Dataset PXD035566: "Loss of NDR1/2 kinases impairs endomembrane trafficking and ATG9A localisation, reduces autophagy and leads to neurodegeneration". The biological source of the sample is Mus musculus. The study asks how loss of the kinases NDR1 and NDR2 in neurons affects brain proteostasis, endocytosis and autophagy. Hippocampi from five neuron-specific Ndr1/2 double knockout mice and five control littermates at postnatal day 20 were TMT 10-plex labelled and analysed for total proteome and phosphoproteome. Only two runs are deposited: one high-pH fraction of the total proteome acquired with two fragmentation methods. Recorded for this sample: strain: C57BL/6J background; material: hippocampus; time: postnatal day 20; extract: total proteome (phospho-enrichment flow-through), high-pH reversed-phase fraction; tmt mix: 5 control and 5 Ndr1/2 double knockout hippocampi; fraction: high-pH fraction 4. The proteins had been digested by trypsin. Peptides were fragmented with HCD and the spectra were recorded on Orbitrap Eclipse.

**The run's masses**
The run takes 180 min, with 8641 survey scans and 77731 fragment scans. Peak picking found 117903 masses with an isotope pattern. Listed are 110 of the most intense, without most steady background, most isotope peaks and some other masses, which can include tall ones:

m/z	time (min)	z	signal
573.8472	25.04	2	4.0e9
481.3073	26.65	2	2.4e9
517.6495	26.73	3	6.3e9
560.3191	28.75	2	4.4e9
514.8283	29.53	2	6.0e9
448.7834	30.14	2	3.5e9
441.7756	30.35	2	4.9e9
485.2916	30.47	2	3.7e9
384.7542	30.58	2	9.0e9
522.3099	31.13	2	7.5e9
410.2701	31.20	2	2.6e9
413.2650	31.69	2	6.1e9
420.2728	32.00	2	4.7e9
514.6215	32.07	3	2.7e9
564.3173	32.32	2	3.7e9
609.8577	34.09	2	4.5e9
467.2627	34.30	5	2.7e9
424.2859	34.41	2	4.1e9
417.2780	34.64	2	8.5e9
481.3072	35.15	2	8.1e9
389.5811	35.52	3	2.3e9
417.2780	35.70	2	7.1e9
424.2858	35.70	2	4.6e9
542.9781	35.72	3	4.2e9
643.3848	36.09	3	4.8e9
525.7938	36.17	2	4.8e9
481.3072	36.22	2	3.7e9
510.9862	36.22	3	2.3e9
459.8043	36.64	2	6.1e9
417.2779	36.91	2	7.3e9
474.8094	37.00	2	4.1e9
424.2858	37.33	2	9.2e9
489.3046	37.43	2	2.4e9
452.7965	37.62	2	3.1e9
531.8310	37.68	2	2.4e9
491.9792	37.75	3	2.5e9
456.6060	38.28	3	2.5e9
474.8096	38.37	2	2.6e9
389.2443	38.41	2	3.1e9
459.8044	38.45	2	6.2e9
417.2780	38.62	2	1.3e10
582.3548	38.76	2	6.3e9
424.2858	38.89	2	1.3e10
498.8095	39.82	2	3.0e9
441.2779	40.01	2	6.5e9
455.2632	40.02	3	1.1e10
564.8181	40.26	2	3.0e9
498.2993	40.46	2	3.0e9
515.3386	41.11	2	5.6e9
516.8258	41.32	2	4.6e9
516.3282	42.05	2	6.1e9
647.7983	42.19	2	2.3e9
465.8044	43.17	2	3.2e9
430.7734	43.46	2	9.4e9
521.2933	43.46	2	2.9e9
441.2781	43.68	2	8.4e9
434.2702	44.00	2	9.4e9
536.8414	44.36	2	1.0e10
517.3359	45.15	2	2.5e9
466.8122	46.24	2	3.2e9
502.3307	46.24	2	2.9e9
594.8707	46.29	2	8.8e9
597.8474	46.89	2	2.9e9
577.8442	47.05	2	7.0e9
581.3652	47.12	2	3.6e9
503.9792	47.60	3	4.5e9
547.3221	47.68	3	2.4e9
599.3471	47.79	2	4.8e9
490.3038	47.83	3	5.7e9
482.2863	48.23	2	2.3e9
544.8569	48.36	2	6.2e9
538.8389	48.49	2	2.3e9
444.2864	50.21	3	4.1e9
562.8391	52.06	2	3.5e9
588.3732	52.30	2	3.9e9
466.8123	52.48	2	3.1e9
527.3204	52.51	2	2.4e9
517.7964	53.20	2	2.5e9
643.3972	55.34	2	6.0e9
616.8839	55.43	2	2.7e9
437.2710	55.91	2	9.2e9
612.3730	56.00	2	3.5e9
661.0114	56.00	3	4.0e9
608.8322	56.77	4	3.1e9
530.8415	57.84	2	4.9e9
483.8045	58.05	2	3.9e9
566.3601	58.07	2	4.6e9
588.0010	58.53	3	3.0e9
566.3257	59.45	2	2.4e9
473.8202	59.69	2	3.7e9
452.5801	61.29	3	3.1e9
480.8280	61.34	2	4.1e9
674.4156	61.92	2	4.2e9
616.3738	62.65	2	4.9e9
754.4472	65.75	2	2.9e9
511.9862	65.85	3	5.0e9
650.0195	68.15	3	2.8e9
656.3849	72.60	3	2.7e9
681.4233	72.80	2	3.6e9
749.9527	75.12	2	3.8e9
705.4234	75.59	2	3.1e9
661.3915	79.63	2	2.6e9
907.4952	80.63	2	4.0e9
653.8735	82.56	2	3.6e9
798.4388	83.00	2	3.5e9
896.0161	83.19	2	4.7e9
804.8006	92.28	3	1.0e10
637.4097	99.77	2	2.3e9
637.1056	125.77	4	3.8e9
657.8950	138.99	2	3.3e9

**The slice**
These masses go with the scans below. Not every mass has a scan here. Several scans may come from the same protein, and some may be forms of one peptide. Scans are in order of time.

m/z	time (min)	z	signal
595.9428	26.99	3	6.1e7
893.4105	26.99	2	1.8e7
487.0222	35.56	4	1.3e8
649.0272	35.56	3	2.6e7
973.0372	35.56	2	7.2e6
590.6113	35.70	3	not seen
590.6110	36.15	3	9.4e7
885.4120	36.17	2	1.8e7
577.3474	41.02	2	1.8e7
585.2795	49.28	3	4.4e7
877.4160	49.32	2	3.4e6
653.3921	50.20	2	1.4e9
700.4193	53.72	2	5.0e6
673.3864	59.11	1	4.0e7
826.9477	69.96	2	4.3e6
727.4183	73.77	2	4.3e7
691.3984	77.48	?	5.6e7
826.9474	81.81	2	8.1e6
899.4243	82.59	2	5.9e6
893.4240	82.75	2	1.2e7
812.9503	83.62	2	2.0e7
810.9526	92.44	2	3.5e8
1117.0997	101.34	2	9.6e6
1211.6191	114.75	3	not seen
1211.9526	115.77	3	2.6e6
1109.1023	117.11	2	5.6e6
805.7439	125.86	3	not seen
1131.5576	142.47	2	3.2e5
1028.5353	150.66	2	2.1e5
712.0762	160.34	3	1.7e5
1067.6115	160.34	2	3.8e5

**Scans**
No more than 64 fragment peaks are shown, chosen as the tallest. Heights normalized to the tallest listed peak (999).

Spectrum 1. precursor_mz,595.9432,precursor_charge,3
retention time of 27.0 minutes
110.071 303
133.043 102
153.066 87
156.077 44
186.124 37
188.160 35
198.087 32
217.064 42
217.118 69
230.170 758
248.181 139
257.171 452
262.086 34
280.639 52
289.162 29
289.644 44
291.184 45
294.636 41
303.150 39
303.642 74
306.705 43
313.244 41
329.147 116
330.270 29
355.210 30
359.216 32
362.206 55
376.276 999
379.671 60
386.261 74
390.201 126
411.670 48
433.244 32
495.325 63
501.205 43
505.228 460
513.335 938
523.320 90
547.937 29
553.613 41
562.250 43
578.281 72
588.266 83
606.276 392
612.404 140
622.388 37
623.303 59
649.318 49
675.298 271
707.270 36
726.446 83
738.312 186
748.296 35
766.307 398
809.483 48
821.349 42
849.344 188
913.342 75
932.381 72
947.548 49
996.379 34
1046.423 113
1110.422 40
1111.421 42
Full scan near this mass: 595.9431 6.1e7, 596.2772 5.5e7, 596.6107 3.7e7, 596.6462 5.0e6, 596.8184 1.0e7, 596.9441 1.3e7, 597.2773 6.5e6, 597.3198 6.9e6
Possible identities: {"[TMT6plex]-C[Carbamidomethyl]DTC[Carbamidomethyl]M[Oxidation]M[Oxidation]NVHK[TMT6plex]": "near certain, 99%"}
From: Protein kinase C beta type (Prkcb, P68404)
Ion assignments: y1 376.28 | y2 513.34 | y2++ 257.17 | y3 612.40 | y3++ 306.71 | y4 726.45 | b1 390.20 | b2 505.23 | b3 606.28 | b4 766.31 | b5 913.34 | y2-H2O 495.33 | y4-NH3++ 355.21 | y5-CH4SO 809.48 | b3-H2O 588.27 | b4-H2O 748.30 | b5-CH4SO 849.34 | b6-CH4SO 996.38 | b7-CH4SO 1110.42 | a1 362.21 | a3 578.28 | a4 738.31 | internal TC[Carbamidomethyl] 262.09 | imm(H) 110.07 | imm(C(cam)) 133.04 | cleaved tag 230.17 | b7-CH4SO iso1 1111.42

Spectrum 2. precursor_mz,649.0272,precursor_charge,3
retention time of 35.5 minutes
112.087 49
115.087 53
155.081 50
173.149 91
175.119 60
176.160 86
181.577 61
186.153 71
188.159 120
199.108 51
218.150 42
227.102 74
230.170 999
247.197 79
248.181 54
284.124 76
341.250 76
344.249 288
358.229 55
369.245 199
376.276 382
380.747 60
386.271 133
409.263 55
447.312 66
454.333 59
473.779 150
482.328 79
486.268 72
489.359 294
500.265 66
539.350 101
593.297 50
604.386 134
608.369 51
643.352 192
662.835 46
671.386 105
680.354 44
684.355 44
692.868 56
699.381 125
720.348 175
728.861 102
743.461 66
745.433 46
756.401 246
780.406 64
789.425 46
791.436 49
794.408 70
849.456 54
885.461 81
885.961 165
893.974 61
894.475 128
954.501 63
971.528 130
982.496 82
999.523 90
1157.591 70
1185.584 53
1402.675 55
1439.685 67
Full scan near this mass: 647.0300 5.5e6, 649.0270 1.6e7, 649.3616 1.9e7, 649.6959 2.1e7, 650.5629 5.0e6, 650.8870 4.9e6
Possible identities: {"[TMT6plex]-RLGC[Carbamidomethyl]GPEGERDIK[TMT6plex]": "near certain, 99%"}
From: Protein kinase C beta type (Prkcb, P68404)
Ion assignments: y1 376.28 | y2 489.36 | y3 604.39 | y4++ 380.75 | y6++ 473.78 | y12++ 780.41 | b1 386.27 | b7 999.52 | b7++ 500.27 | b9 1185.58 | b9++ 593.30 | b11++ 728.86 | y4-NH3 743.46 | b2-NH3 482.33 | b3-NH3 539.35 | b4-NH3 699.38 | b5-NH3 756.40 | b7-NH3 982.50 | b10-NH3++ 662.84 | b11-NH3 1439.69 | b11-NH3++ 720.35 | a7 971.53 | a9 1157.59 | parent-NH3+++ 643.35 | internal GPE 284.12 | imm(R-NH3) 112.09 | cleaved tag 230.17

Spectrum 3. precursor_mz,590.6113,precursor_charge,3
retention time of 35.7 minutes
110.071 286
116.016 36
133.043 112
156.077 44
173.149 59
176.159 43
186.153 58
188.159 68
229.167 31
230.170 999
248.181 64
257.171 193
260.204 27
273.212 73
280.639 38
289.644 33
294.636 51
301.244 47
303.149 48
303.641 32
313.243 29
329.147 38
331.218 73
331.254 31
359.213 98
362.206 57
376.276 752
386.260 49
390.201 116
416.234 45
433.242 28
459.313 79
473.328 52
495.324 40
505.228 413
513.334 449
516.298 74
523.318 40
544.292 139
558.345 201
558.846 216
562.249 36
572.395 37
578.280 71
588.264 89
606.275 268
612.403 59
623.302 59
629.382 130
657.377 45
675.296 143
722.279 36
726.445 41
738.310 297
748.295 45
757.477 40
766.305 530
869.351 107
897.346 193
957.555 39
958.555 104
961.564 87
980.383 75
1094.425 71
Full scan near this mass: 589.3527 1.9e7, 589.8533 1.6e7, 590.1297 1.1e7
Relative to scan 1, this peptide measures about 16.00 Da lighter. Shared peaks include that scan's b2, b3, b4, y1, y2, y2++, y3 and y4. Moved by the same mass: that scan's b5 to 897.35.
Possible identities: {"[TMT6plex]-C[Carbamidomethyl]DTC[Carbamidomethyl]MM[Oxidation]NVHK[TMT6plex]": "near certain, 98%"}
From: Protein kinase C beta type (Prkcb, P68404)
Ion assignments: y1 376.28 | y2 513.33 | y2++ 257.17 | y3 612.40 | y4 726.45 | b1 390.20 | b2 505.23 | b3 606.28 | b4 766.31 | b5 897.35 | y2-H2O 495.32 | b3-H2O 588.26 | b4-H2O 748.30 | b6-CH4SO 980.38 | b7-CH4SO 1094.43 | a1 362.21 | a3 578.28 | a4 738.31 | a5 869.35 | imm(H) 110.07 | imm(C(cam)) 133.04 | cleaved tag 230.17

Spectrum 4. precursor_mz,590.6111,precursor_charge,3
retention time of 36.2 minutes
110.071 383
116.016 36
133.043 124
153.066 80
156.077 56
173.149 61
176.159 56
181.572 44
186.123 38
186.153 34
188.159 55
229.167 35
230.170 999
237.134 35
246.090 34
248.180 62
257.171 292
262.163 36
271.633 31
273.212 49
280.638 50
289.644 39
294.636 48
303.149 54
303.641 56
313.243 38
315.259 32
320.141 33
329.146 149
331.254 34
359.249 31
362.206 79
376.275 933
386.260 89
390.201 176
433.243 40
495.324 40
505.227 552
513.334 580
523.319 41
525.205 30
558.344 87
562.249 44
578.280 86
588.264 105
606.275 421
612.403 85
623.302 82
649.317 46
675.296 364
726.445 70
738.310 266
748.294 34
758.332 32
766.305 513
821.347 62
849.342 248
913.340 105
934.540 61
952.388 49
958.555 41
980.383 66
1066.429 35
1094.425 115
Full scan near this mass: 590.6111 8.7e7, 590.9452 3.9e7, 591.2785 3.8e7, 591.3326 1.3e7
Same precursor as scan 3. A modification may sit on another residue here, which would move the fragments between the two sites. The peaks in common include scan 3's b2, b3, b4, y1, y2, y2++, y3 and y4.
Possible identities: {"[TMT6plex]-C[Carbamidomethyl]DTC[Carbamidomethyl]M[Oxidation]MNVHK[TMT6plex]": "very likely, 90%", "[TMT6plex]-C[Carbamidomethyl]DTC[Carbamidomethyl]MM[Oxidation]NVHK[TMT6plex]": "long shot, 10%"}
These differ only in where the modification sits.
From: Protein kinase C beta type (Prkcb, P68404)
Ion assignments, assuming the first: y1 376.28 | y2 513.33 | y2++ 257.17 | y3 612.40 | y4 726.45 | b1 390.20 | b2 505.23 | b3 606.28 | b4 766.31 | b5 913.34 | y1-NH3 359.25 | y2-H2O 495.32 | b3-H2O 588.26 | b4-H2O 748.29 | b5-CH4SO 849.34 | b6-CH4SO 980.38 | b7-CH4SO 1094.43 | a1 362.21 | a3 578.28 | a4 738.31 | internal VH 237.13 | internal MN 246.09 | imm(H) 110.07 | imm(C(cam)) 133.04 | cleaved tag 230.17

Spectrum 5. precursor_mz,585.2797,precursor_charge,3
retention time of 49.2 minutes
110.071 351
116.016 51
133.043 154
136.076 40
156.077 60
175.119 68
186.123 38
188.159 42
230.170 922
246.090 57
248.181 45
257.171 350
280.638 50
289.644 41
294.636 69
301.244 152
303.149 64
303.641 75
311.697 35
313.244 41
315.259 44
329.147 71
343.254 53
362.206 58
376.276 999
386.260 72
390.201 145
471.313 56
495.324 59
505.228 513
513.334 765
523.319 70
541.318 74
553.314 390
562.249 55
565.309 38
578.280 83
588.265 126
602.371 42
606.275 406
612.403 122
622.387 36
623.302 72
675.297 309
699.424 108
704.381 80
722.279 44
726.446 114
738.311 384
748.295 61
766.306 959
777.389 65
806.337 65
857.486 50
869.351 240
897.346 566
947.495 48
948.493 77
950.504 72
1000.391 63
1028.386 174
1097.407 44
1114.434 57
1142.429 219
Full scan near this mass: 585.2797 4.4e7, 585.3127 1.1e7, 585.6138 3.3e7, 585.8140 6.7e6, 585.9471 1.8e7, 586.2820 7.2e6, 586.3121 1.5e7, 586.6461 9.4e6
Relative to scan 4, the neutral mass is about 15.99 Da lighter. Shared peaks include that scan's b2, b3, b4, y1, y2, y2++, y3 and y4. Moved by the same mass: that scan's b5 to 897.35.
Possible identities: {"[TMT6plex]-C[Carbamidomethyl]DTC[Carbamidomethyl]MMNVHK[TMT6plex]": "near certain, 99%"}
From: Protein kinase C beta type (Prkcb, P68404)
Ion assignments: y1 376.28 | y2 513.33 | y2++ 257.17 | y3 612.40 | y4 726.45 | y5 857.49 | b1 390.20 | b2 505.23 | b3 606.28 | b4 766.31 | b5 897.35 | b6 1028.39 | b7 1142.43 | y2-H2O 495.32 | b3-H2O 588.27 | b4-H2O 748.30 | a1 362.21 | a3 578.28 | a4 738.31 | a5 869.35 | a6 1000.39 | a7 1114.43 | internal MN 246.09 | imm(H) 110.07 | imm(C(cam)) 133.04 | cleaved tag 230.17

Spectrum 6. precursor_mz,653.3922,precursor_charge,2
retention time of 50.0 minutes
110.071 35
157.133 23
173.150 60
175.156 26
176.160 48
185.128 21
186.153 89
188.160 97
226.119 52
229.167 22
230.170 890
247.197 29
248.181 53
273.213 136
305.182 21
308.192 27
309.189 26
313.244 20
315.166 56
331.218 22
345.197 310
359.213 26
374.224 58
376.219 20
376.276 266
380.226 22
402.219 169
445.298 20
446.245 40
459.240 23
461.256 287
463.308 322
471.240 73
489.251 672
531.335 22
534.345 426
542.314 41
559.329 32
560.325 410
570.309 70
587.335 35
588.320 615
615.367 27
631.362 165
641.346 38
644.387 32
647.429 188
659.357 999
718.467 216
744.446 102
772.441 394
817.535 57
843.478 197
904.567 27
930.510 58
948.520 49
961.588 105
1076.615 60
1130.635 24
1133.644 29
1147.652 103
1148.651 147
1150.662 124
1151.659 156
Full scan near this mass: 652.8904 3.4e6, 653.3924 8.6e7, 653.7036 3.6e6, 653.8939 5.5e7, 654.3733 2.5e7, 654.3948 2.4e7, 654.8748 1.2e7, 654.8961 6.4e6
Possible identities: {"[TMT6plex]-DGSVAIASK[TMT6plex]": "very likely, 90%", "[TMT6plex]-ESIVNASK[TMT6plex]": "long shot, 5%"}
More than one sequence is compatible with the scan.
From: Succinyl-CoA:3-ketoacid coenzyme A transferase 1, mitochondrial (Oxct1, Q9D0K2)
Ion assignments, assuming the first: y1 376.28 | y2 463.31 | y3 534.35 | y4 647.43 | y5 718.47 | y6 817.54 | y7 904.57 | y8 961.59 | b1 345.20 | b2 402.22 | b3 489.25 | b4 588.32 | b5 659.36 | b6 772.44 | b7 843.48 | b8 930.51 | y2-H2O 445.30 | b3-H2O 471.24 | b4-H2O 570.31 | b5-H2O 641.35 | a2 374.22 | a3 461.26 | a4 560.33 | a5 631.36 | a6 744.45 | parent-H2O++ 644.39 | internal AI-CO 157.13 | internal AI 185.13 | internal GSVA 315.17 | cleaved tag 230.17

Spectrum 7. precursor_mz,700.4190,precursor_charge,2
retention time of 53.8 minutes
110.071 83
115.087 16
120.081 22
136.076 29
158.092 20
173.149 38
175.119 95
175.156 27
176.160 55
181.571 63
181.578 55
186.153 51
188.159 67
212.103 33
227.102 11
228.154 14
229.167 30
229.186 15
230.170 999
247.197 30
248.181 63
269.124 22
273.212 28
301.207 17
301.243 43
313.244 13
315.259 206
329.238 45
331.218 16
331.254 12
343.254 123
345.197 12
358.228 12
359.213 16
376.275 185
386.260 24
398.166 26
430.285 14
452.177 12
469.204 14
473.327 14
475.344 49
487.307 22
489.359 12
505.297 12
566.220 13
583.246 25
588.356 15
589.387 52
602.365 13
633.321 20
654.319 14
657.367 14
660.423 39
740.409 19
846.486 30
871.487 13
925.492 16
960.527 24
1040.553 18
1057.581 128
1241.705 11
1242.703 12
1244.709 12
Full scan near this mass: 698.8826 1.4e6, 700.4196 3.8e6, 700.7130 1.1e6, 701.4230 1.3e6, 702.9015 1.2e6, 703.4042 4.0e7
Possible identities: {"[TMT6plex]-IPNGEANVK[TMT6plex]": "near certain, 99%"}
From: Serine/threonine-protein kinase STK11 (Stk11, Q9WTK7)
Ion assignments: y1 376.28 | y2 475.34 | y3 589.39 | y4 660.42 | y6 846.49 | y7 960.53 | y8 1057.58 | b1 343.25 | b5 740.41 | b7 925.49 | y8-NH3 1040.55 | a1 315.26 | internal PNG 269.12 | internal PNGE 398.17 | internal PNGEA 469.20 | internal PNGEAN 583.25 | cleaved tag 230.17

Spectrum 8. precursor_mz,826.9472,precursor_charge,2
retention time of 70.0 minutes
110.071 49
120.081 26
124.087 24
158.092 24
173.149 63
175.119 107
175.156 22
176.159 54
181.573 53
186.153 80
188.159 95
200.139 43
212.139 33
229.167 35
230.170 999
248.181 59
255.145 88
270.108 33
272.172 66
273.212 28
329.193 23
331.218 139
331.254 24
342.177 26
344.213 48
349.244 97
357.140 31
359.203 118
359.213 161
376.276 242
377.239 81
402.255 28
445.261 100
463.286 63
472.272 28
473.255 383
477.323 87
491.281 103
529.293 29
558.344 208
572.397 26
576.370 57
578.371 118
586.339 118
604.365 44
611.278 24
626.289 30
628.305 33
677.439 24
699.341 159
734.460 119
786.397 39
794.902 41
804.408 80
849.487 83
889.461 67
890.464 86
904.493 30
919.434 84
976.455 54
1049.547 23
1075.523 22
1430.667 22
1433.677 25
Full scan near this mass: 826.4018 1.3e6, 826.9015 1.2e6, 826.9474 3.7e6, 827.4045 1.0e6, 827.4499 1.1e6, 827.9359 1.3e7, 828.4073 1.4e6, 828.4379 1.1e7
Possible identities: {"[TMT6plex]-ENIW[Dioxidation]DGVTTK[TMT6plex]": "very likely, 90%"}
From: Protein kinase C beta type (Prkcb, P68404)
Ion assignments: y1 376.28 | y2 477.32 | y3 578.37 | y4 677.44 | y5 734.46 | y6 849.49 | b1 359.21 | b2 473.26 | b3 586.34 | b4 804.41 | b5 919.43 | b6 976.46 | b7 1075.52 | y7-H2O 1049.55 | b4-H2O 786.40 | a1 331.22 | a2 445.26 | a3 558.34 | cleaved tag 230.17

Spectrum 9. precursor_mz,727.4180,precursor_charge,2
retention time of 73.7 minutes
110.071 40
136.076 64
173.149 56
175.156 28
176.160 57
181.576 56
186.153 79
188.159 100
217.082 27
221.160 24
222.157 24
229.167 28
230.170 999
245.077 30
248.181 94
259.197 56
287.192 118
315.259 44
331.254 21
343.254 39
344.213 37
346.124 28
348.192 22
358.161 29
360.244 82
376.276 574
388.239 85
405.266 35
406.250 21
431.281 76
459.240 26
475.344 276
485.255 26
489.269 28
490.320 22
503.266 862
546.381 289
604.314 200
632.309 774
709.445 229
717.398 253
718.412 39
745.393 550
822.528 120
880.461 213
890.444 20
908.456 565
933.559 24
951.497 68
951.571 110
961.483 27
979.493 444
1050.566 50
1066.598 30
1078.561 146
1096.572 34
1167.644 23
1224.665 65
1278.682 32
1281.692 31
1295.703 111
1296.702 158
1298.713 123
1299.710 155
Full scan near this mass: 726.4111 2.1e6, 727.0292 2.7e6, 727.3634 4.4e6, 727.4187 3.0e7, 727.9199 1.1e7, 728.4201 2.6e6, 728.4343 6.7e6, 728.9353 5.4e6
Possible identities: {"[TMT6plex]-GTDELYAVK[TMT6plex]": "near certain, 99%"}
From: Protein kinase C beta type (Prkcb, P68404)
Ion assignments: y1 376.28 | y2 475.34 | y3 546.38 | y4 709.45 | y5 822.53 | y6 951.57 | y7 1066.60 | y8 1167.64 | b1 287.19 | b2 388.24 | b3 503.27 | b4 632.31 | b5 745.39 | b6 908.46 | b7 979.49 | b8 1078.56 | y6-H2O 933.56 | b3-H2O 485.26 | b6-H2O 890.44 | b7-H2O 961.48 | a1 259.20 | a2 360.24 | a4 604.31 | a5 717.40 | a6 880.46 | a7 951.50 | a8 1050.57 | parent-H2O++ 718.41 | internal TD 217.08 | internal DE 245.08 | internal TDE 346.12 | internal LYA 348.19 | internal DEL 358.16 | imm(Y) 136.08 | cleaved tag 230.17

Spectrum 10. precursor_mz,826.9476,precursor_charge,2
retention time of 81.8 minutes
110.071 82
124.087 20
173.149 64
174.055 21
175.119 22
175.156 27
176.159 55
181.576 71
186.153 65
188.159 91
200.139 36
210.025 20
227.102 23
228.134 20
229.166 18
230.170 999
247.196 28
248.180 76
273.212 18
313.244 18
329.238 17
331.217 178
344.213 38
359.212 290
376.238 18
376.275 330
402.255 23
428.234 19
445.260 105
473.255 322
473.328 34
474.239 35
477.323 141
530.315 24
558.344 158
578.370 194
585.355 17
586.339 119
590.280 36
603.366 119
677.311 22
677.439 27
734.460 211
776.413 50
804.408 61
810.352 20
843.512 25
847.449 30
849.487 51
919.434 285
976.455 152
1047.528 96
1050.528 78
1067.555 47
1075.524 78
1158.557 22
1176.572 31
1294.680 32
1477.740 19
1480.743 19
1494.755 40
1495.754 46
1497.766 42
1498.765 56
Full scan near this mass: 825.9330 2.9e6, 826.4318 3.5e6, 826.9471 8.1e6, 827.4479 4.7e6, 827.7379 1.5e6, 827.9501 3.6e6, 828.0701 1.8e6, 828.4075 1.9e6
The same precursor as scan 8, but 12 min later. Recurring here: that scan's b6, b7, y1, y2, y3, y4, y5 and y6.
Possible identities: {"[TMT6plex]-ENIW[Dioxidation]DGVTTK[TMT6plex]": "very likely, 90%"}
From: Protein kinase C beta type (Prkcb, P68404)
Ion assignments: y1 376.28 | y2 477.32 | y3 578.37 | y4 677.44 | y5 734.46 | y6 849.49 | y7 1067.56 | y9 1294.68 | b1 359.21 | b2 473.26 | b3 586.34 | b4 804.41 | b5 919.43 | b6 976.46 | b7 1075.52 | b8 1176.57 | y7-NH3 1050.53 | b8-H2O 1158.56 | a1 331.22 | a2 445.26 | a3 558.34 | a4 776.41 | a7 1047.53 | internal NI-CO 200.14 | internal NI 228.13 | cleaved tag 230.17

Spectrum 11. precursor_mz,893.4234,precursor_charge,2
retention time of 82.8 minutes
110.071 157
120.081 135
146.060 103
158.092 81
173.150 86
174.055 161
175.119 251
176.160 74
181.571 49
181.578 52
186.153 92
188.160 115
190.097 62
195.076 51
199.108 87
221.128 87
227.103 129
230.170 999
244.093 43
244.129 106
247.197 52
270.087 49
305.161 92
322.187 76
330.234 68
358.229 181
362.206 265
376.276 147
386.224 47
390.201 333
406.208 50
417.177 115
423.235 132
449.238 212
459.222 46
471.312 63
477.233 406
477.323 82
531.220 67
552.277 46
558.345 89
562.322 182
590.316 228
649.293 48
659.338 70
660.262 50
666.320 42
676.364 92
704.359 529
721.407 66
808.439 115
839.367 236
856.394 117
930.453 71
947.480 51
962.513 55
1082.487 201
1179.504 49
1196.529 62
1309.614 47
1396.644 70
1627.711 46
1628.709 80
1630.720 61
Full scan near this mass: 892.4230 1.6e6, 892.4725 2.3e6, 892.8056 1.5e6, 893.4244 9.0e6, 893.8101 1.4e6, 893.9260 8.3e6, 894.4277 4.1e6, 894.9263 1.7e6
Possible identities: {"[TMT6plex]-C[Carbamidomethyl]SLNPEW[Trp->Kynurenin]NETFR": "very likely, 90%"}
From: Protein kinase C beta type (Prkcb, P68404)
Ion assignments: y1 175.12 | y2 322.19 | y3 423.24 | y4 552.28 | y5 666.32 | y6 856.39 | y8 1082.49 | y9 1196.53 | y10 1309.61 | y11 1396.64 | b1 390.20 | b2 477.23 | b3 590.32 | b4 704.36 | b6 930.45 | y1-NH3 158.09 | y2-NH3 305.16 | y3-NH3 406.21 | y5-NH3 649.29 | y6-NH3 839.37 | y9-NH3 1179.50 | b2-H2O 459.22 | a1 362.21 | a2 449.24 | a3 562.32 | a4 676.36 | internal PE-CO 199.11 | internal PE 227.10 | internal NE 244.09 | internal PEW[Trp->Kynurenin] 417.18 | internal NPEW[Trp->Kynurenin] 531.22 | internal PEW[Trp->Kynurenin]NE 660.26 | imm(F) 120.08 | cleaved tag 230.17

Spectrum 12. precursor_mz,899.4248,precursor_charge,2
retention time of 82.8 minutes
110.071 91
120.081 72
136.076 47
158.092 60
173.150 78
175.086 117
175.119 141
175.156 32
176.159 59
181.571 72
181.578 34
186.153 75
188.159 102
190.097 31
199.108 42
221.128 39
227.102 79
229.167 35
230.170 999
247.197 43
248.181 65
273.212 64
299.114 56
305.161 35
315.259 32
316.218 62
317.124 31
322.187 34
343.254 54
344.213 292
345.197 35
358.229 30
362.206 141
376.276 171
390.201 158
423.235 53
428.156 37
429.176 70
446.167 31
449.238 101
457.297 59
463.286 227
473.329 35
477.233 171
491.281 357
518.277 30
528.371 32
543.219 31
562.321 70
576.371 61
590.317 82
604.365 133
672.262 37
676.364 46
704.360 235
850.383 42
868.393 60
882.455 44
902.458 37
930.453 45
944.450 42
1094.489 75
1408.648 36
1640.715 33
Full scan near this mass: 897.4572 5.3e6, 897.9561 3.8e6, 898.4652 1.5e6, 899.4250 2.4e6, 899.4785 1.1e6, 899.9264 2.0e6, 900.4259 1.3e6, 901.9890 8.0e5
Relative to scan 11, the neutral mass is about 12.00 Da heavier. The peaks in common include that scan's b1, b2, b3, b4, b6, y1, y2 and y3. Shifted by that mass: scan 11's y6 to 868.39, y8 to 1094.49, y11 to 1408.65.
Possible identities: {"[TMT6plex]-C[Carbamidomethyl]SLNPEW[Oxidation]NETFR": "likely, 70%", "anything else": "long shot, 30%"}
From: Protein kinase C beta type (Prkcb, P68404), if the peptide is right
Ion assignments: y1 175.12 | y2 322.19 | y3 423.24 | y6 868.39 | y8 1094.49 | y11 1408.65 | b1 390.20 | b2 477.23 | b3 590.32 | b4 704.36 | b6 930.45 | y1-NH3 158.09 | y2-NH3 305.16 | y6-H2O 850.38 | a1 362.21 | a2 449.24 | a3 562.32 | a4 676.36 | a6 902.46 | internal EW[Oxidation]N-H2O 428.16 | internal PEW[Oxidation] 429.18 | internal EW[Oxidation]N 446.17 | internal NPEW[Oxidation] 543.22 | internal PEW[Oxidation]NE 672.26 | imm(F) 120.08 | cleaved tag 230.17

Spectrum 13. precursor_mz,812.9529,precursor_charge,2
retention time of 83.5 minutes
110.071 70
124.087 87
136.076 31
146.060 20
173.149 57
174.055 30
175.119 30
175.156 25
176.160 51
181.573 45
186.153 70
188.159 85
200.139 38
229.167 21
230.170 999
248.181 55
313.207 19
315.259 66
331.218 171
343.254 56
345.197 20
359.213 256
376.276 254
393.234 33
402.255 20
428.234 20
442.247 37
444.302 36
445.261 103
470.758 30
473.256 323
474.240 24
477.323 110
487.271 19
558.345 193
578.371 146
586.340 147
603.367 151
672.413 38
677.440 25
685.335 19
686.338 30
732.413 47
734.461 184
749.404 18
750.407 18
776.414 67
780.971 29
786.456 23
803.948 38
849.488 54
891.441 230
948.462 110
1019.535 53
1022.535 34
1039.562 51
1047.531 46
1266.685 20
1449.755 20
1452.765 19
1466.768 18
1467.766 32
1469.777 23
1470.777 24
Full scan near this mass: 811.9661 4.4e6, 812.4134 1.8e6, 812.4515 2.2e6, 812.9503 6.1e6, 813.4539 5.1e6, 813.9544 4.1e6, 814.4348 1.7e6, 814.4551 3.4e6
Relative to scan 8, the neutral mass is about 27.99 Da lighter. The peaks in common include scan 8's b2, b3, y1, y2, y3, y4, y5 and y6. Moved by the same mass: that scan's b4 to 776.41, b5 to 891.44, b6 to 948.46, b7 to 1047.53.
Possible identities: {"[TMT6plex]-ENIW[Trp->Kynurenin]DGVTTK[TMT6plex]": "very likely, 90%"}
From: Protein kinase C beta type (Prkcb, P68404)
Ion assignments: y1 376.28 | y2 477.32 | y3 578.37 | y4 677.44 | y5 734.46 | y6 849.49 | y7 1039.56 | y9 1266.69 | b1 359.21 | b2 473.26 | b3 586.34 | b4 776.41 | b5 891.44 | b6 948.46 | b7 1047.53 | y7-NH3 1022.54 | a1 331.22 | a2 445.26 | a3 558.35 | a7 1019.54 | parent-H2O++ 803.95 | cleaved tag 230.17

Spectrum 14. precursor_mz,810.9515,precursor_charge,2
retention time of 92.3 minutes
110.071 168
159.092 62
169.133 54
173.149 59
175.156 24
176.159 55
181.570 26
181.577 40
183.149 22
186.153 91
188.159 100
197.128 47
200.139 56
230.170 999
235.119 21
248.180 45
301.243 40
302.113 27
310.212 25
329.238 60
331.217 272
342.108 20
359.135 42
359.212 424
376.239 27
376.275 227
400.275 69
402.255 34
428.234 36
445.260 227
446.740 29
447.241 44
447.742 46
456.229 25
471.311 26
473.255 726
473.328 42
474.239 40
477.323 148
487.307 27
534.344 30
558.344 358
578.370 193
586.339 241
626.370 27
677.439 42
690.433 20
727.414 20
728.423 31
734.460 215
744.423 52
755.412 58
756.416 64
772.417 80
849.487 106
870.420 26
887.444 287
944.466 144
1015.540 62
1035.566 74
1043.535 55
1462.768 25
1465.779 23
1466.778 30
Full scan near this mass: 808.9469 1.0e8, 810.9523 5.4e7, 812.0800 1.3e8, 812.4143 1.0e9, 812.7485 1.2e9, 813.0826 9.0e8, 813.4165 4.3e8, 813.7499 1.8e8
Relative to scan 13, this peptide measures about 4.00 Da lighter. The peaks in common include that scan's b2, b3, y1, y2, y3, y4, y5 and y6. Moved by the same mass: scan 13's b4 to 772.42, b5 to 887.44, b6 to 944.47, b7 to 1043.54, y7 to 1035.57.
Possible identities: {"[TMT6plex]-ENIWDGVTTK[TMT6plex]": "near certain, 99%"}
From: Protein kinase C beta type (Prkcb, P68404)
Ion assignments: y1 376.28 | y2 477.32 | y3 578.37 | y4 677.44 | y5 734.46 | y6 849.49 | y7 1035.57 | b1 359.21 | b2 473.26 | b3 586.34 | b4 772.42 | b5 887.44 | b6 944.47 | b7 1043.54 | b2-NH3 456.23 | b5-NH3 870.42 | a1 331.22 | a2 445.26 | a3 558.34 | a4 744.42 | a7 1015.54 | internal WD 302.11 | internal WDG 359.14 | imm(W) 159.09 | cleaved tag 230.17

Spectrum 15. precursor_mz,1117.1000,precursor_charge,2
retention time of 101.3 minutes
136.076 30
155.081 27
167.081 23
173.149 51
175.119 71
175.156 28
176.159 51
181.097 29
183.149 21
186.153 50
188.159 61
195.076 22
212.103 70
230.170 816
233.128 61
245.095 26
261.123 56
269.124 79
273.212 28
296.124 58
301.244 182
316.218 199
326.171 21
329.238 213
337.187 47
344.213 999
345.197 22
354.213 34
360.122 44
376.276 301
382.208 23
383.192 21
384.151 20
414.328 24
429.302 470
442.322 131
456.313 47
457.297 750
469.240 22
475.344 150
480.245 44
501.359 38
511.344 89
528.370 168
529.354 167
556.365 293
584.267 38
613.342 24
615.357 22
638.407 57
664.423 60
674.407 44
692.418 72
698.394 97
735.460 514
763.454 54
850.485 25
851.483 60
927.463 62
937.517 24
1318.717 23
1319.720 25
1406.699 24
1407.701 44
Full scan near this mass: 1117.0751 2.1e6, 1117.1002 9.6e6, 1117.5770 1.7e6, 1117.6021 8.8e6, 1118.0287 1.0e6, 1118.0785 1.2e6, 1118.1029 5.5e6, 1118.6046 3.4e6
Possible identities: {"[TMT6plex]-NLVPM[Oxidation]DPNGLSDPYVK[TMT6plex]": "near certain, 99%"}
From: Protein kinase C beta type (Prkcb, P68404)
Ion assignments: y1 376.28 | y2 475.34 | y3 638.41 | y4 735.46 | y5 850.49 | y6 937.52 | y10 1318.72 | b1 344.21 | b2 457.30 | b3 556.37 | b6-CH4SO 851.48 | b11-CH4SO 1319.72 | a1 316.22 | a2 429.30 | a3 528.37 | internal PN 212.10 | internal PY-CO 233.13 | internal PM[Oxidation] 245.10 | internal PY 261.12 | internal PNG 269.12 | internal PM[Oxidation]D 360.12 | internal PNGL 382.21 | internal DPNG 384.15 | internal PNGLS 469.24 | internal PNGLSD 584.27 | imm(Y) 136.08 | cleaved tag 230.17
Probable second peptide in the scan: [TMT6plex]-VLSYAPGPLDNDM[Oxidation]QQLAR, charge 2, m/z 1117.08; its peaks: y1 175.12 | b2 442.32 | b3 529.35 | y5 615.36 | b4 692.42 | b5 763.45

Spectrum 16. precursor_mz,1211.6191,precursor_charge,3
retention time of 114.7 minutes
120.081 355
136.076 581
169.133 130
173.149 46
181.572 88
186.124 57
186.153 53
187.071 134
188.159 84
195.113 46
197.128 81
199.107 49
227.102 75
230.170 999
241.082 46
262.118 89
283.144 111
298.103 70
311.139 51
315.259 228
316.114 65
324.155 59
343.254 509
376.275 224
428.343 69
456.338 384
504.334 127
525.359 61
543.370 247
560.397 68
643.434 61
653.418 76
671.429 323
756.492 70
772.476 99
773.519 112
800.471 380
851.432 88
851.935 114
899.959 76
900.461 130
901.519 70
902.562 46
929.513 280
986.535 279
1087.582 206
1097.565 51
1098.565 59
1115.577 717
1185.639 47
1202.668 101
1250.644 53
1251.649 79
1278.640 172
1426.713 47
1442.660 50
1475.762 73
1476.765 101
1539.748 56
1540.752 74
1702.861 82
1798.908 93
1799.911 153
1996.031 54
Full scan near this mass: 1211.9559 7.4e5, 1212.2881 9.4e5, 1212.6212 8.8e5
Possible identities: {"[TMT6plex]-LLSQEEGEYFNVPVPPEGSEGNEELRQK[TMT6plex]": "near certain, 99%"}
From: Protein kinase C beta type (Prkcb, P68404)
Ion assignments: y1 376.28 | y2 504.33 | y4 773.52 | y5 902.56 | y8 1202.67 | y11 1475.76 | y13++ 851.43 | y14 1798.91 | y14++ 899.96 | b1 343.25 | b2 456.34 | b3 543.37 | b4 671.43 | b5 800.47 | b6 929.51 | b7 986.54 | b8 1115.58 | b9 1278.64 | b11 1539.75 | y4-NH3 756.49 | y8-NH3 1185.64 | y20-H2O++ 1250.64 | b3-H2O 525.36 | b4-H2O 653.42 | b8-H2O 1097.57 | a1 315.26 | a2 428.34 | a4 643.43 | a5 772.48 | a6 901.52 | a8 1087.58 | internal VP-CO 169.13 | internal EG 187.07 | internal PP 195.11 | internal VP 197.13 | internal PE-CO 199.11 | internal PE 227.10 | internal FN 262.12 | internal YF-CO 283.14 | internal EEG-H2O 298.10 | internal YF 311.14 | internal EEG 316.11 | internal PPE 324.16 | imm(F) 120.08 | imm(Y) 136.08 | cleaved tag 230.17 | y13++ iso1 851.94 | y14++ iso1 900.46 | b8-H2O iso1 1098.57 | y11 iso1 1476.77 | b11 iso1 1540.75 | y14 iso1 1799.91

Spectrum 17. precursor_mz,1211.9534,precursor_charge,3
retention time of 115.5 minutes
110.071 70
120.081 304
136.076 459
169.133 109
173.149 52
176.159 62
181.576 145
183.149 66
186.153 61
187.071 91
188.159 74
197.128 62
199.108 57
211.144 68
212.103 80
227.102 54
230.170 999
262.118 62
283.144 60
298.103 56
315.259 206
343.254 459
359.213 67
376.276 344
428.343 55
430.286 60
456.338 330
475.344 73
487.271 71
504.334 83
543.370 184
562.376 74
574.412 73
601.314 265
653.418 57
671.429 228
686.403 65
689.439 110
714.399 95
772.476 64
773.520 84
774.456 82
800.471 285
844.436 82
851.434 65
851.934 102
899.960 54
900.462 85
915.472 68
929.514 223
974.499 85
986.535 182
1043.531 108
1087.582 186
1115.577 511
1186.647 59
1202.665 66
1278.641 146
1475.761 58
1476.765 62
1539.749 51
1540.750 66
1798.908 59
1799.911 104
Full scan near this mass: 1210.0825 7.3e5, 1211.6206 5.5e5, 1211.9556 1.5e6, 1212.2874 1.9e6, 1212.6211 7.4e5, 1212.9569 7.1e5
Possible identities: {"[TMT6plex]-LLSQEEGEYFNVPVPPEGSEGNEELRQK[TMT6plex] at M+1": "near certain, 99%"}
From: Protein kinase C beta type (Prkcb, P68404)
Ion assignments: y1 376.28 | y2 504.33 | y4 773.52 | y8 1202.67 | y11 1475.76 | y13++ 851.43 | y14 1798.91 | y14++ 899.96 | b1 343.25 | b2 456.34 | b3 543.37 | b4 671.43 | b5 800.47 | b6 929.51 | b7 986.54 | b8 1115.58 | b9 1278.64 | b11 1539.75 | b4-H2O 653.42 | a1 315.26 | a2 428.34 | a5 772.48 | a8 1087.58 | internal VP-CO 169.13 | internal EG 187.07 | internal VP 197.13 | internal PE-CO 199.11 | internal PE 227.10 | internal FN 262.12 | imm(F) 120.08 | imm(Y) 136.08 | cleaved tag 230.17 | y13++ iso1 851.93 | y14++ iso1 900.46 | y11 iso1 1476.77 | b11 iso1 1540.75 | y14 iso1 1799.91

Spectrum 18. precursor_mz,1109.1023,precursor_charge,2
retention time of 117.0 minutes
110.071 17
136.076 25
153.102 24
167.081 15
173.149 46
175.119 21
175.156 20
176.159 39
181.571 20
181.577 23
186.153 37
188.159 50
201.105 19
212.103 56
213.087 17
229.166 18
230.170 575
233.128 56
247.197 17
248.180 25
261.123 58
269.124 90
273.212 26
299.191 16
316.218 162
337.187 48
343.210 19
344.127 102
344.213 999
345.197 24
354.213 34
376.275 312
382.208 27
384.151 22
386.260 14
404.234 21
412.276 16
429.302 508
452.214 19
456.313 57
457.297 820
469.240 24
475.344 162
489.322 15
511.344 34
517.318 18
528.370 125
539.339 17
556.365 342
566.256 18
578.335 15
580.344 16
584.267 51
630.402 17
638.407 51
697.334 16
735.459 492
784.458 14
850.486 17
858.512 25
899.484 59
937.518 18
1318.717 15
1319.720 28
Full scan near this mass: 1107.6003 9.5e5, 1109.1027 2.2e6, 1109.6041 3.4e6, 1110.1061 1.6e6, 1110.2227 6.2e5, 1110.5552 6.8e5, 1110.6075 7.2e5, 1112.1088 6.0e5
Compared with scan 15, this peptide measures about 16.00 Da lighter. Recurring here: scan 15's b3, y1, y2, y3, y4, y5, y6 and y10.
Possible identities: {"[TMT6plex]-NLVPMDPNGLSDPYVK[TMT6plex]": "near certain, 99%"}
From: Protein kinase C beta type (Prkcb, P68404)
Ion assignments: y1 376.28 | y2 475.34 | y3 638.41 | y4 735.46 | y5 850.49 | y6 937.52 | y10 1318.72 | b1 344.21 | b2 457.30 | b3 556.37 | b5 784.46 | b6 899.48 | b3-NH3 539.34 | a1 316.22 | a2 429.30 | a3 528.37 | internal PN 212.10 | internal DP 213.09 | internal PY-CO 233.13 | internal PY 261.12 | internal PNG 269.12 | internal PMD 344.13 | internal PNGL 382.21 | internal DPNG 384.15 | internal PNGLS 469.24 | internal PNGLSD 584.27 | imm(Y) 136.08 | cleaved tag 230.17

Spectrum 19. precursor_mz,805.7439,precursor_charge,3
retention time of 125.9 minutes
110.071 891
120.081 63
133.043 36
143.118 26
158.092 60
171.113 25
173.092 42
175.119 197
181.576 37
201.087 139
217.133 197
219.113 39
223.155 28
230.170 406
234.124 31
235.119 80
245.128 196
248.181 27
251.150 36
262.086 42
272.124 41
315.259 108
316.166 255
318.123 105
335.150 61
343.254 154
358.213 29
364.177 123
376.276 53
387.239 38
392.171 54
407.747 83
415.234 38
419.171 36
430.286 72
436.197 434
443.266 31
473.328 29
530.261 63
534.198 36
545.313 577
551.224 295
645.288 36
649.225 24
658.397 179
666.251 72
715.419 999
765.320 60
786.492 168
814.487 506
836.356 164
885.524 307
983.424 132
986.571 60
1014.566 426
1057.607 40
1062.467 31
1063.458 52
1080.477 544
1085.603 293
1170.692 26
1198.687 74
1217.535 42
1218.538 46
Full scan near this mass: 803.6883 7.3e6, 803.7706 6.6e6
Possible identities: {"[TMT6plex]-ISDLGVAEALHPFAVDDTC[Carbamidomethyl]R": "near certain, 99%"}
From: Serine/threonine-protein kinase STK11 (Stk11, Q9WTK7)
Ion assignments: y1 175.12 | y2 335.15 | y3 436.20 | y4 551.22 | y5 666.25 | y6 765.32 | y7 836.36 | y8 983.42 | y9 1080.48 | y10 1217.54 | b1 343.25 | b2 430.29 | b3 545.31 | b4 658.40 | b5 715.42 | b6 814.49 | b7 885.52 | b8 1014.57 | b9 1085.60 | b10 1198.69 | y1-NH3 158.09 | y2-NH3 318.12 | y3-NH3 419.17 | y4-NH3 534.20 | y5-NH3 649.23 | y9-H2O 1062.47 | y9-NH3 1063.46 | a1 315.26 | a6 786.49 | a8 986.57 | a9 1057.61 | a10 1170.69 | internal LG-CO 143.12 | internal LG 171.11 | internal AE-CO 173.09 | internal AE 201.09 | internal PF-CO 217.13 | internal FA 219.11 | internal LH-CO 223.16 | internal HP 235.12 | internal PF 245.13 | internal LH 251.15 | internal TC[Carbamidomethyl] 262.09 | internal AEA 272.12 | internal PFA 316.17 | internal PFAV 415.23 | internal PFAVD 530.26 | internal PFAVDD 645.29 | imm(H) 110.07 | imm(F) 120.08 | imm(C(cam)) 133.04 | cleaved tag 230.17 | y10 iso1 1218.54

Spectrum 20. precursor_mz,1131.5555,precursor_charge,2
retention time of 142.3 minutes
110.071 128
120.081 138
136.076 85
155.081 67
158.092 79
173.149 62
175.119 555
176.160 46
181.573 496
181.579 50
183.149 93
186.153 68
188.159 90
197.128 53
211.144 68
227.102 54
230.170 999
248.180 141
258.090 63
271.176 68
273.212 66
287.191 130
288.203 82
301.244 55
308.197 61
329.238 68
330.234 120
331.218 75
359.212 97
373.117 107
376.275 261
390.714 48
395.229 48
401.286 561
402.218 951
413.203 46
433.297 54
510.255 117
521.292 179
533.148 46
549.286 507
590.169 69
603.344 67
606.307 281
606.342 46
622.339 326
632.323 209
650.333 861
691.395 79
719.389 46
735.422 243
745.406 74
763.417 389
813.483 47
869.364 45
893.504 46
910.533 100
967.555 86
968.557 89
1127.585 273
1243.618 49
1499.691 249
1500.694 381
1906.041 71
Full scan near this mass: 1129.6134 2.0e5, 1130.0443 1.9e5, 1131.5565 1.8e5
Possible identities: {"[TMT6plex]-GDFTIPC[Carbamidomethyl]DC[Carbamidomethyl]GPPLSDLLR": "near certain, 99%"}
From: Serine/threonine-protein kinase STK11 (Stk11, Q9WTK7)
Ion assignments: y1 175.12 | y2 288.20 | y3 401.29 | y5 603.34 | y7 813.48 | y8 910.53 | y9 967.56 | y10 1127.59 | y13 1499.69 | b1 287.19 | b2 402.22 | b3 549.29 | b4 650.33 | b5 763.42 | y1-NH3 158.09 | y2-NH3 271.18 | y8-NH3 893.50 | b4-H2O 632.32 | b5-H2O 745.41 | a3 521.29 | a4 622.34 | a5 735.42 | internal GP 155.08 | internal IP-CO 183.15 | internal IP 211.14 | internal PC[Carbamidomethyl] 258.09 | internal PPL 308.20 | internal PC[Carbamidomethyl]D 373.12 | internal PPLS 395.23 | internal PLSD 413.20 | internal PPLSD 510.26 | internal PC[Carbamidomethyl]DC[Carbamidomethyl] 533.15 | internal PC[Carbamidomethyl]DC[Carbamidomethyl]G 590.17 | imm(F) 120.08 | cleaved tag 230.17 | y9 iso1 968.56 | y13 iso1 1500.69

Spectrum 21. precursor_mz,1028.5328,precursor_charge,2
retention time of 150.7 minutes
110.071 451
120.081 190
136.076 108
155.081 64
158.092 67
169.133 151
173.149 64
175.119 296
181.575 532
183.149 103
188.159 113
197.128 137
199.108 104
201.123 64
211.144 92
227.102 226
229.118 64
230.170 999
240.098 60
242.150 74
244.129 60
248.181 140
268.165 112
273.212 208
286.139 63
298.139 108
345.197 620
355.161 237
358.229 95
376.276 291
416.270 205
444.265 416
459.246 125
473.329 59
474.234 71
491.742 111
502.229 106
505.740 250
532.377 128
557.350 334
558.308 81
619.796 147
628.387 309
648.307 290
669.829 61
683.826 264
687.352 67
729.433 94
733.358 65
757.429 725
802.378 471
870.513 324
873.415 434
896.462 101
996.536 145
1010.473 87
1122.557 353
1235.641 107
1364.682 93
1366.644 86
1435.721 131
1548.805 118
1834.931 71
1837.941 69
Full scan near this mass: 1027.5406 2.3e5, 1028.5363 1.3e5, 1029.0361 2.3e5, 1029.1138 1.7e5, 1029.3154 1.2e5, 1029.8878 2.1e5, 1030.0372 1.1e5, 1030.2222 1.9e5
Possible identities: {"[TMT6plex]-DVLAEIPEQFLSYM[Oxidation]R": "near certain, 99%"}
From: Copine-8 (Cpne8, Q9DC53)
Ion assignments: y1 175.12 | b1 345.20 | b2 444.27 | b3 557.35 | b4 628.39 | b5 757.43 | b6 870.51 | y1-NH3 158.09 | y7-CH4SO 896.46 | y9-CH4SO 1122.56 | y10-CH4SO 1235.64 | y11-CH4SO 1364.68 | y12-CH4SO 1435.72 | y13-CH4SO 1548.81 | a2 416.27 | a5 729.43 | parent-CH4SO++ 996.54 | internal PEQ 355.16 | internal PEQF 502.23 | imm(F) 120.08 | imm(Y) 136.08 | cleaved tag 230.17

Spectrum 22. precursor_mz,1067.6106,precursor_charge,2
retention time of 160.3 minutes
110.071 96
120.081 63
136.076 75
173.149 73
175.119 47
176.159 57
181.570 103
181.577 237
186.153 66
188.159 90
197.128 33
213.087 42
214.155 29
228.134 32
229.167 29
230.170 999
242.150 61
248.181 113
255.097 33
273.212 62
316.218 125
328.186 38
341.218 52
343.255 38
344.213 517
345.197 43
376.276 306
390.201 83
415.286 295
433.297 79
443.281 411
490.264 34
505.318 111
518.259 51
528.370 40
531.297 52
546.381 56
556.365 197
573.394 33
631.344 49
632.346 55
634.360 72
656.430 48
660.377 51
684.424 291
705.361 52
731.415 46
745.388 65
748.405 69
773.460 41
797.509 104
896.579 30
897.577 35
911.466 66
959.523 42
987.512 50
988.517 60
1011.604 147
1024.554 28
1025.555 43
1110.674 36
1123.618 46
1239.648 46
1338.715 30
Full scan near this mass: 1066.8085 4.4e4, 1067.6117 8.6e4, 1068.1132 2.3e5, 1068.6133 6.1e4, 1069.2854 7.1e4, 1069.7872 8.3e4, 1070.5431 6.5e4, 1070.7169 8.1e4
Possible identities: {"[TMT6plex]-NVIQLVDVLYNEEK[TMT6plex]": "near certain, 99%"}
From: Serine/threonine-protein kinase STK11 (Stk11, Q9WTK7)
Ion assignments: y1 376.28 | y2 505.32 | y3 634.36 | y4 748.41 | y5 911.47 | y6 1024.55 | y7 1123.62 | b1 344.21 | b2 443.28 | b3 556.37 | b4 684.42 | b5 797.51 | b6 896.58 | b7 1011.60 | b8 1110.67 | a1 316.22 | a2 415.29 | a3 528.37 | a4 656.43 | internal IQ-CO 214.16 | internal IQ 242.15 | internal LVD 328.19 | internal VIQ 341.22 | internal VLYN 490.26 | imm(Y) 136.08 | cleaved tag 230.17

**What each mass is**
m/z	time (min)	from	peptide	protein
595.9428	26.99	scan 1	[TMT6plex]-C[Carbamidomethyl]DTC[Carbamidomethyl]M[Oxidation]M[Oxidation]NVHK[TMT6plex]	Prkcb
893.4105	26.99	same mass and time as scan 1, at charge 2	[TMT6plex]-C[Carbamidomethyl]DTC[Carbamidomethyl]M[Oxidation]M[Oxidation]NVHK[TMT6plex]	Prkcb
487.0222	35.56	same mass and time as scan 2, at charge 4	[TMT6plex]-RLGC[Carbamidomethyl]GPEGERDIK[TMT6plex]	Prkcb
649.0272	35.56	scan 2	[TMT6plex]-RLGC[Carbamidomethyl]GPEGERDIK[TMT6plex]	Prkcb
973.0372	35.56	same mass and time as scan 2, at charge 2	[TMT6plex]-RLGC[Carbamidomethyl]GPEGERDIK[TMT6plex]	Prkcb
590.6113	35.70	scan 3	[TMT6plex]-C[Carbamidomethyl]DTC[Carbamidomethyl]MM[Oxidation]NVHK[TMT6plex]	Prkcb
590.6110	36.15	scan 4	[TMT6plex]-C[Carbamidomethyl]DTC[Carbamidomethyl]M[Oxidation]MNVHK[TMT6plex] (site uncertain)	Prkcb
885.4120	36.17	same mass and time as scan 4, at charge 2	[TMT6plex]-C[Carbamidomethyl]DTC[Carbamidomethyl]M[Oxidation]MNVHK[TMT6plex] (site uncertain)	Prkcb
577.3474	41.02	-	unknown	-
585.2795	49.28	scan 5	[TMT6plex]-C[Carbamidomethyl]DTC[Carbamidomethyl]MMNVHK[TMT6plex]	Prkcb
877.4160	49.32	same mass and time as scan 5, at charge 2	[TMT6plex]-C[Carbamidomethyl]DTC[Carbamidomethyl]MMNVHK[TMT6plex]	Prkcb
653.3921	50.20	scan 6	[TMT6plex]-DGSVAIASK[TMT6plex]	Oxct1
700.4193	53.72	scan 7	[TMT6plex]-IPNGEANVK[TMT6plex]	Stk11
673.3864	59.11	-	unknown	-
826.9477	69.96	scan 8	[TMT6plex]-ENIW[Dioxidation]DGVTTK[TMT6plex]	Prkcb
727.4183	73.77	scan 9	[TMT6plex]-GTDELYAVK[TMT6plex]	Prkcb
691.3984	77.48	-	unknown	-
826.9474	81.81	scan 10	[TMT6plex]-ENIW[Dioxidation]DGVTTK[TMT6plex]	Prkcb
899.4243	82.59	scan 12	[TMT6plex]-C[Carbamidomethyl]SLNPEW[Oxidation]NETFR (uncertain)	Prkcb, if the peptide is right
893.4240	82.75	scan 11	[TMT6plex]-C[Carbamidomethyl]SLNPEW[Trp->Kynurenin]NETFR	Prkcb
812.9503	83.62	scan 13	[TMT6plex]-ENIW[Trp->Kynurenin]DGVTTK[TMT6plex]	Prkcb
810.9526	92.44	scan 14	[TMT6plex]-ENIWDGVTTK[TMT6plex]	Prkcb
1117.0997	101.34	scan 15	[TMT6plex]-NLVPM[Oxidation]DPNGLSDPYVK[TMT6plex]	Prkcb
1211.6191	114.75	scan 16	[TMT6plex]-LLSQEEGEYFNVPVPPEGSEGNEELRQK[TMT6plex]	Prkcb
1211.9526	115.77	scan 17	[TMT6plex]-LLSQEEGEYFNVPVPPEGSEGNEELRQK[TMT6plex] at M+1	Prkcb
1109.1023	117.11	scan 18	[TMT6plex]-NLVPMDPNGLSDPYVK[TMT6plex]	Prkcb
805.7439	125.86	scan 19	[TMT6plex]-ISDLGVAEALHPFAVDDTC[Carbamidomethyl]R	Stk11
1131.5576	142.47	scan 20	[TMT6plex]-GDFTIPC[Carbamidomethyl]DC[Carbamidomethyl]GPPLSDLLR	Stk11
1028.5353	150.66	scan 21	[TMT6plex]-DVLAEIPEQFLSYM[Oxidation]R	Cpne8
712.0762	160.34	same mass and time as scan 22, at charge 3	[TMT6plex]-NVIQLVDVLYNEEK[TMT6plex]	Stk11
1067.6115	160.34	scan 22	[TMT6plex]-NVIQLVDVLYNEEK[TMT6plex]	Stk11

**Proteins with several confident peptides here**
- Scans 1, 2, 3, 4, 5, 8, 9, 10, 11, 13, 14, 15, 16, 17 and 18: 7 peptides of Protein kinase C beta type (Prkcb, P68404). These scans cover residues 132-141, 182-197, 217-228, 277-304, 363-371, 490-499 and 583-595 of its 671 residues. Scan 12 may belong here too.
- Scans 7, 19, 20 and 22: 4 peptides of Serine/threonine-protein kinase STK11 (Stk11, Q9WTK7). These scans cover residues 88-96, 109-122, 192-211 and 270-287 of its 436 residues.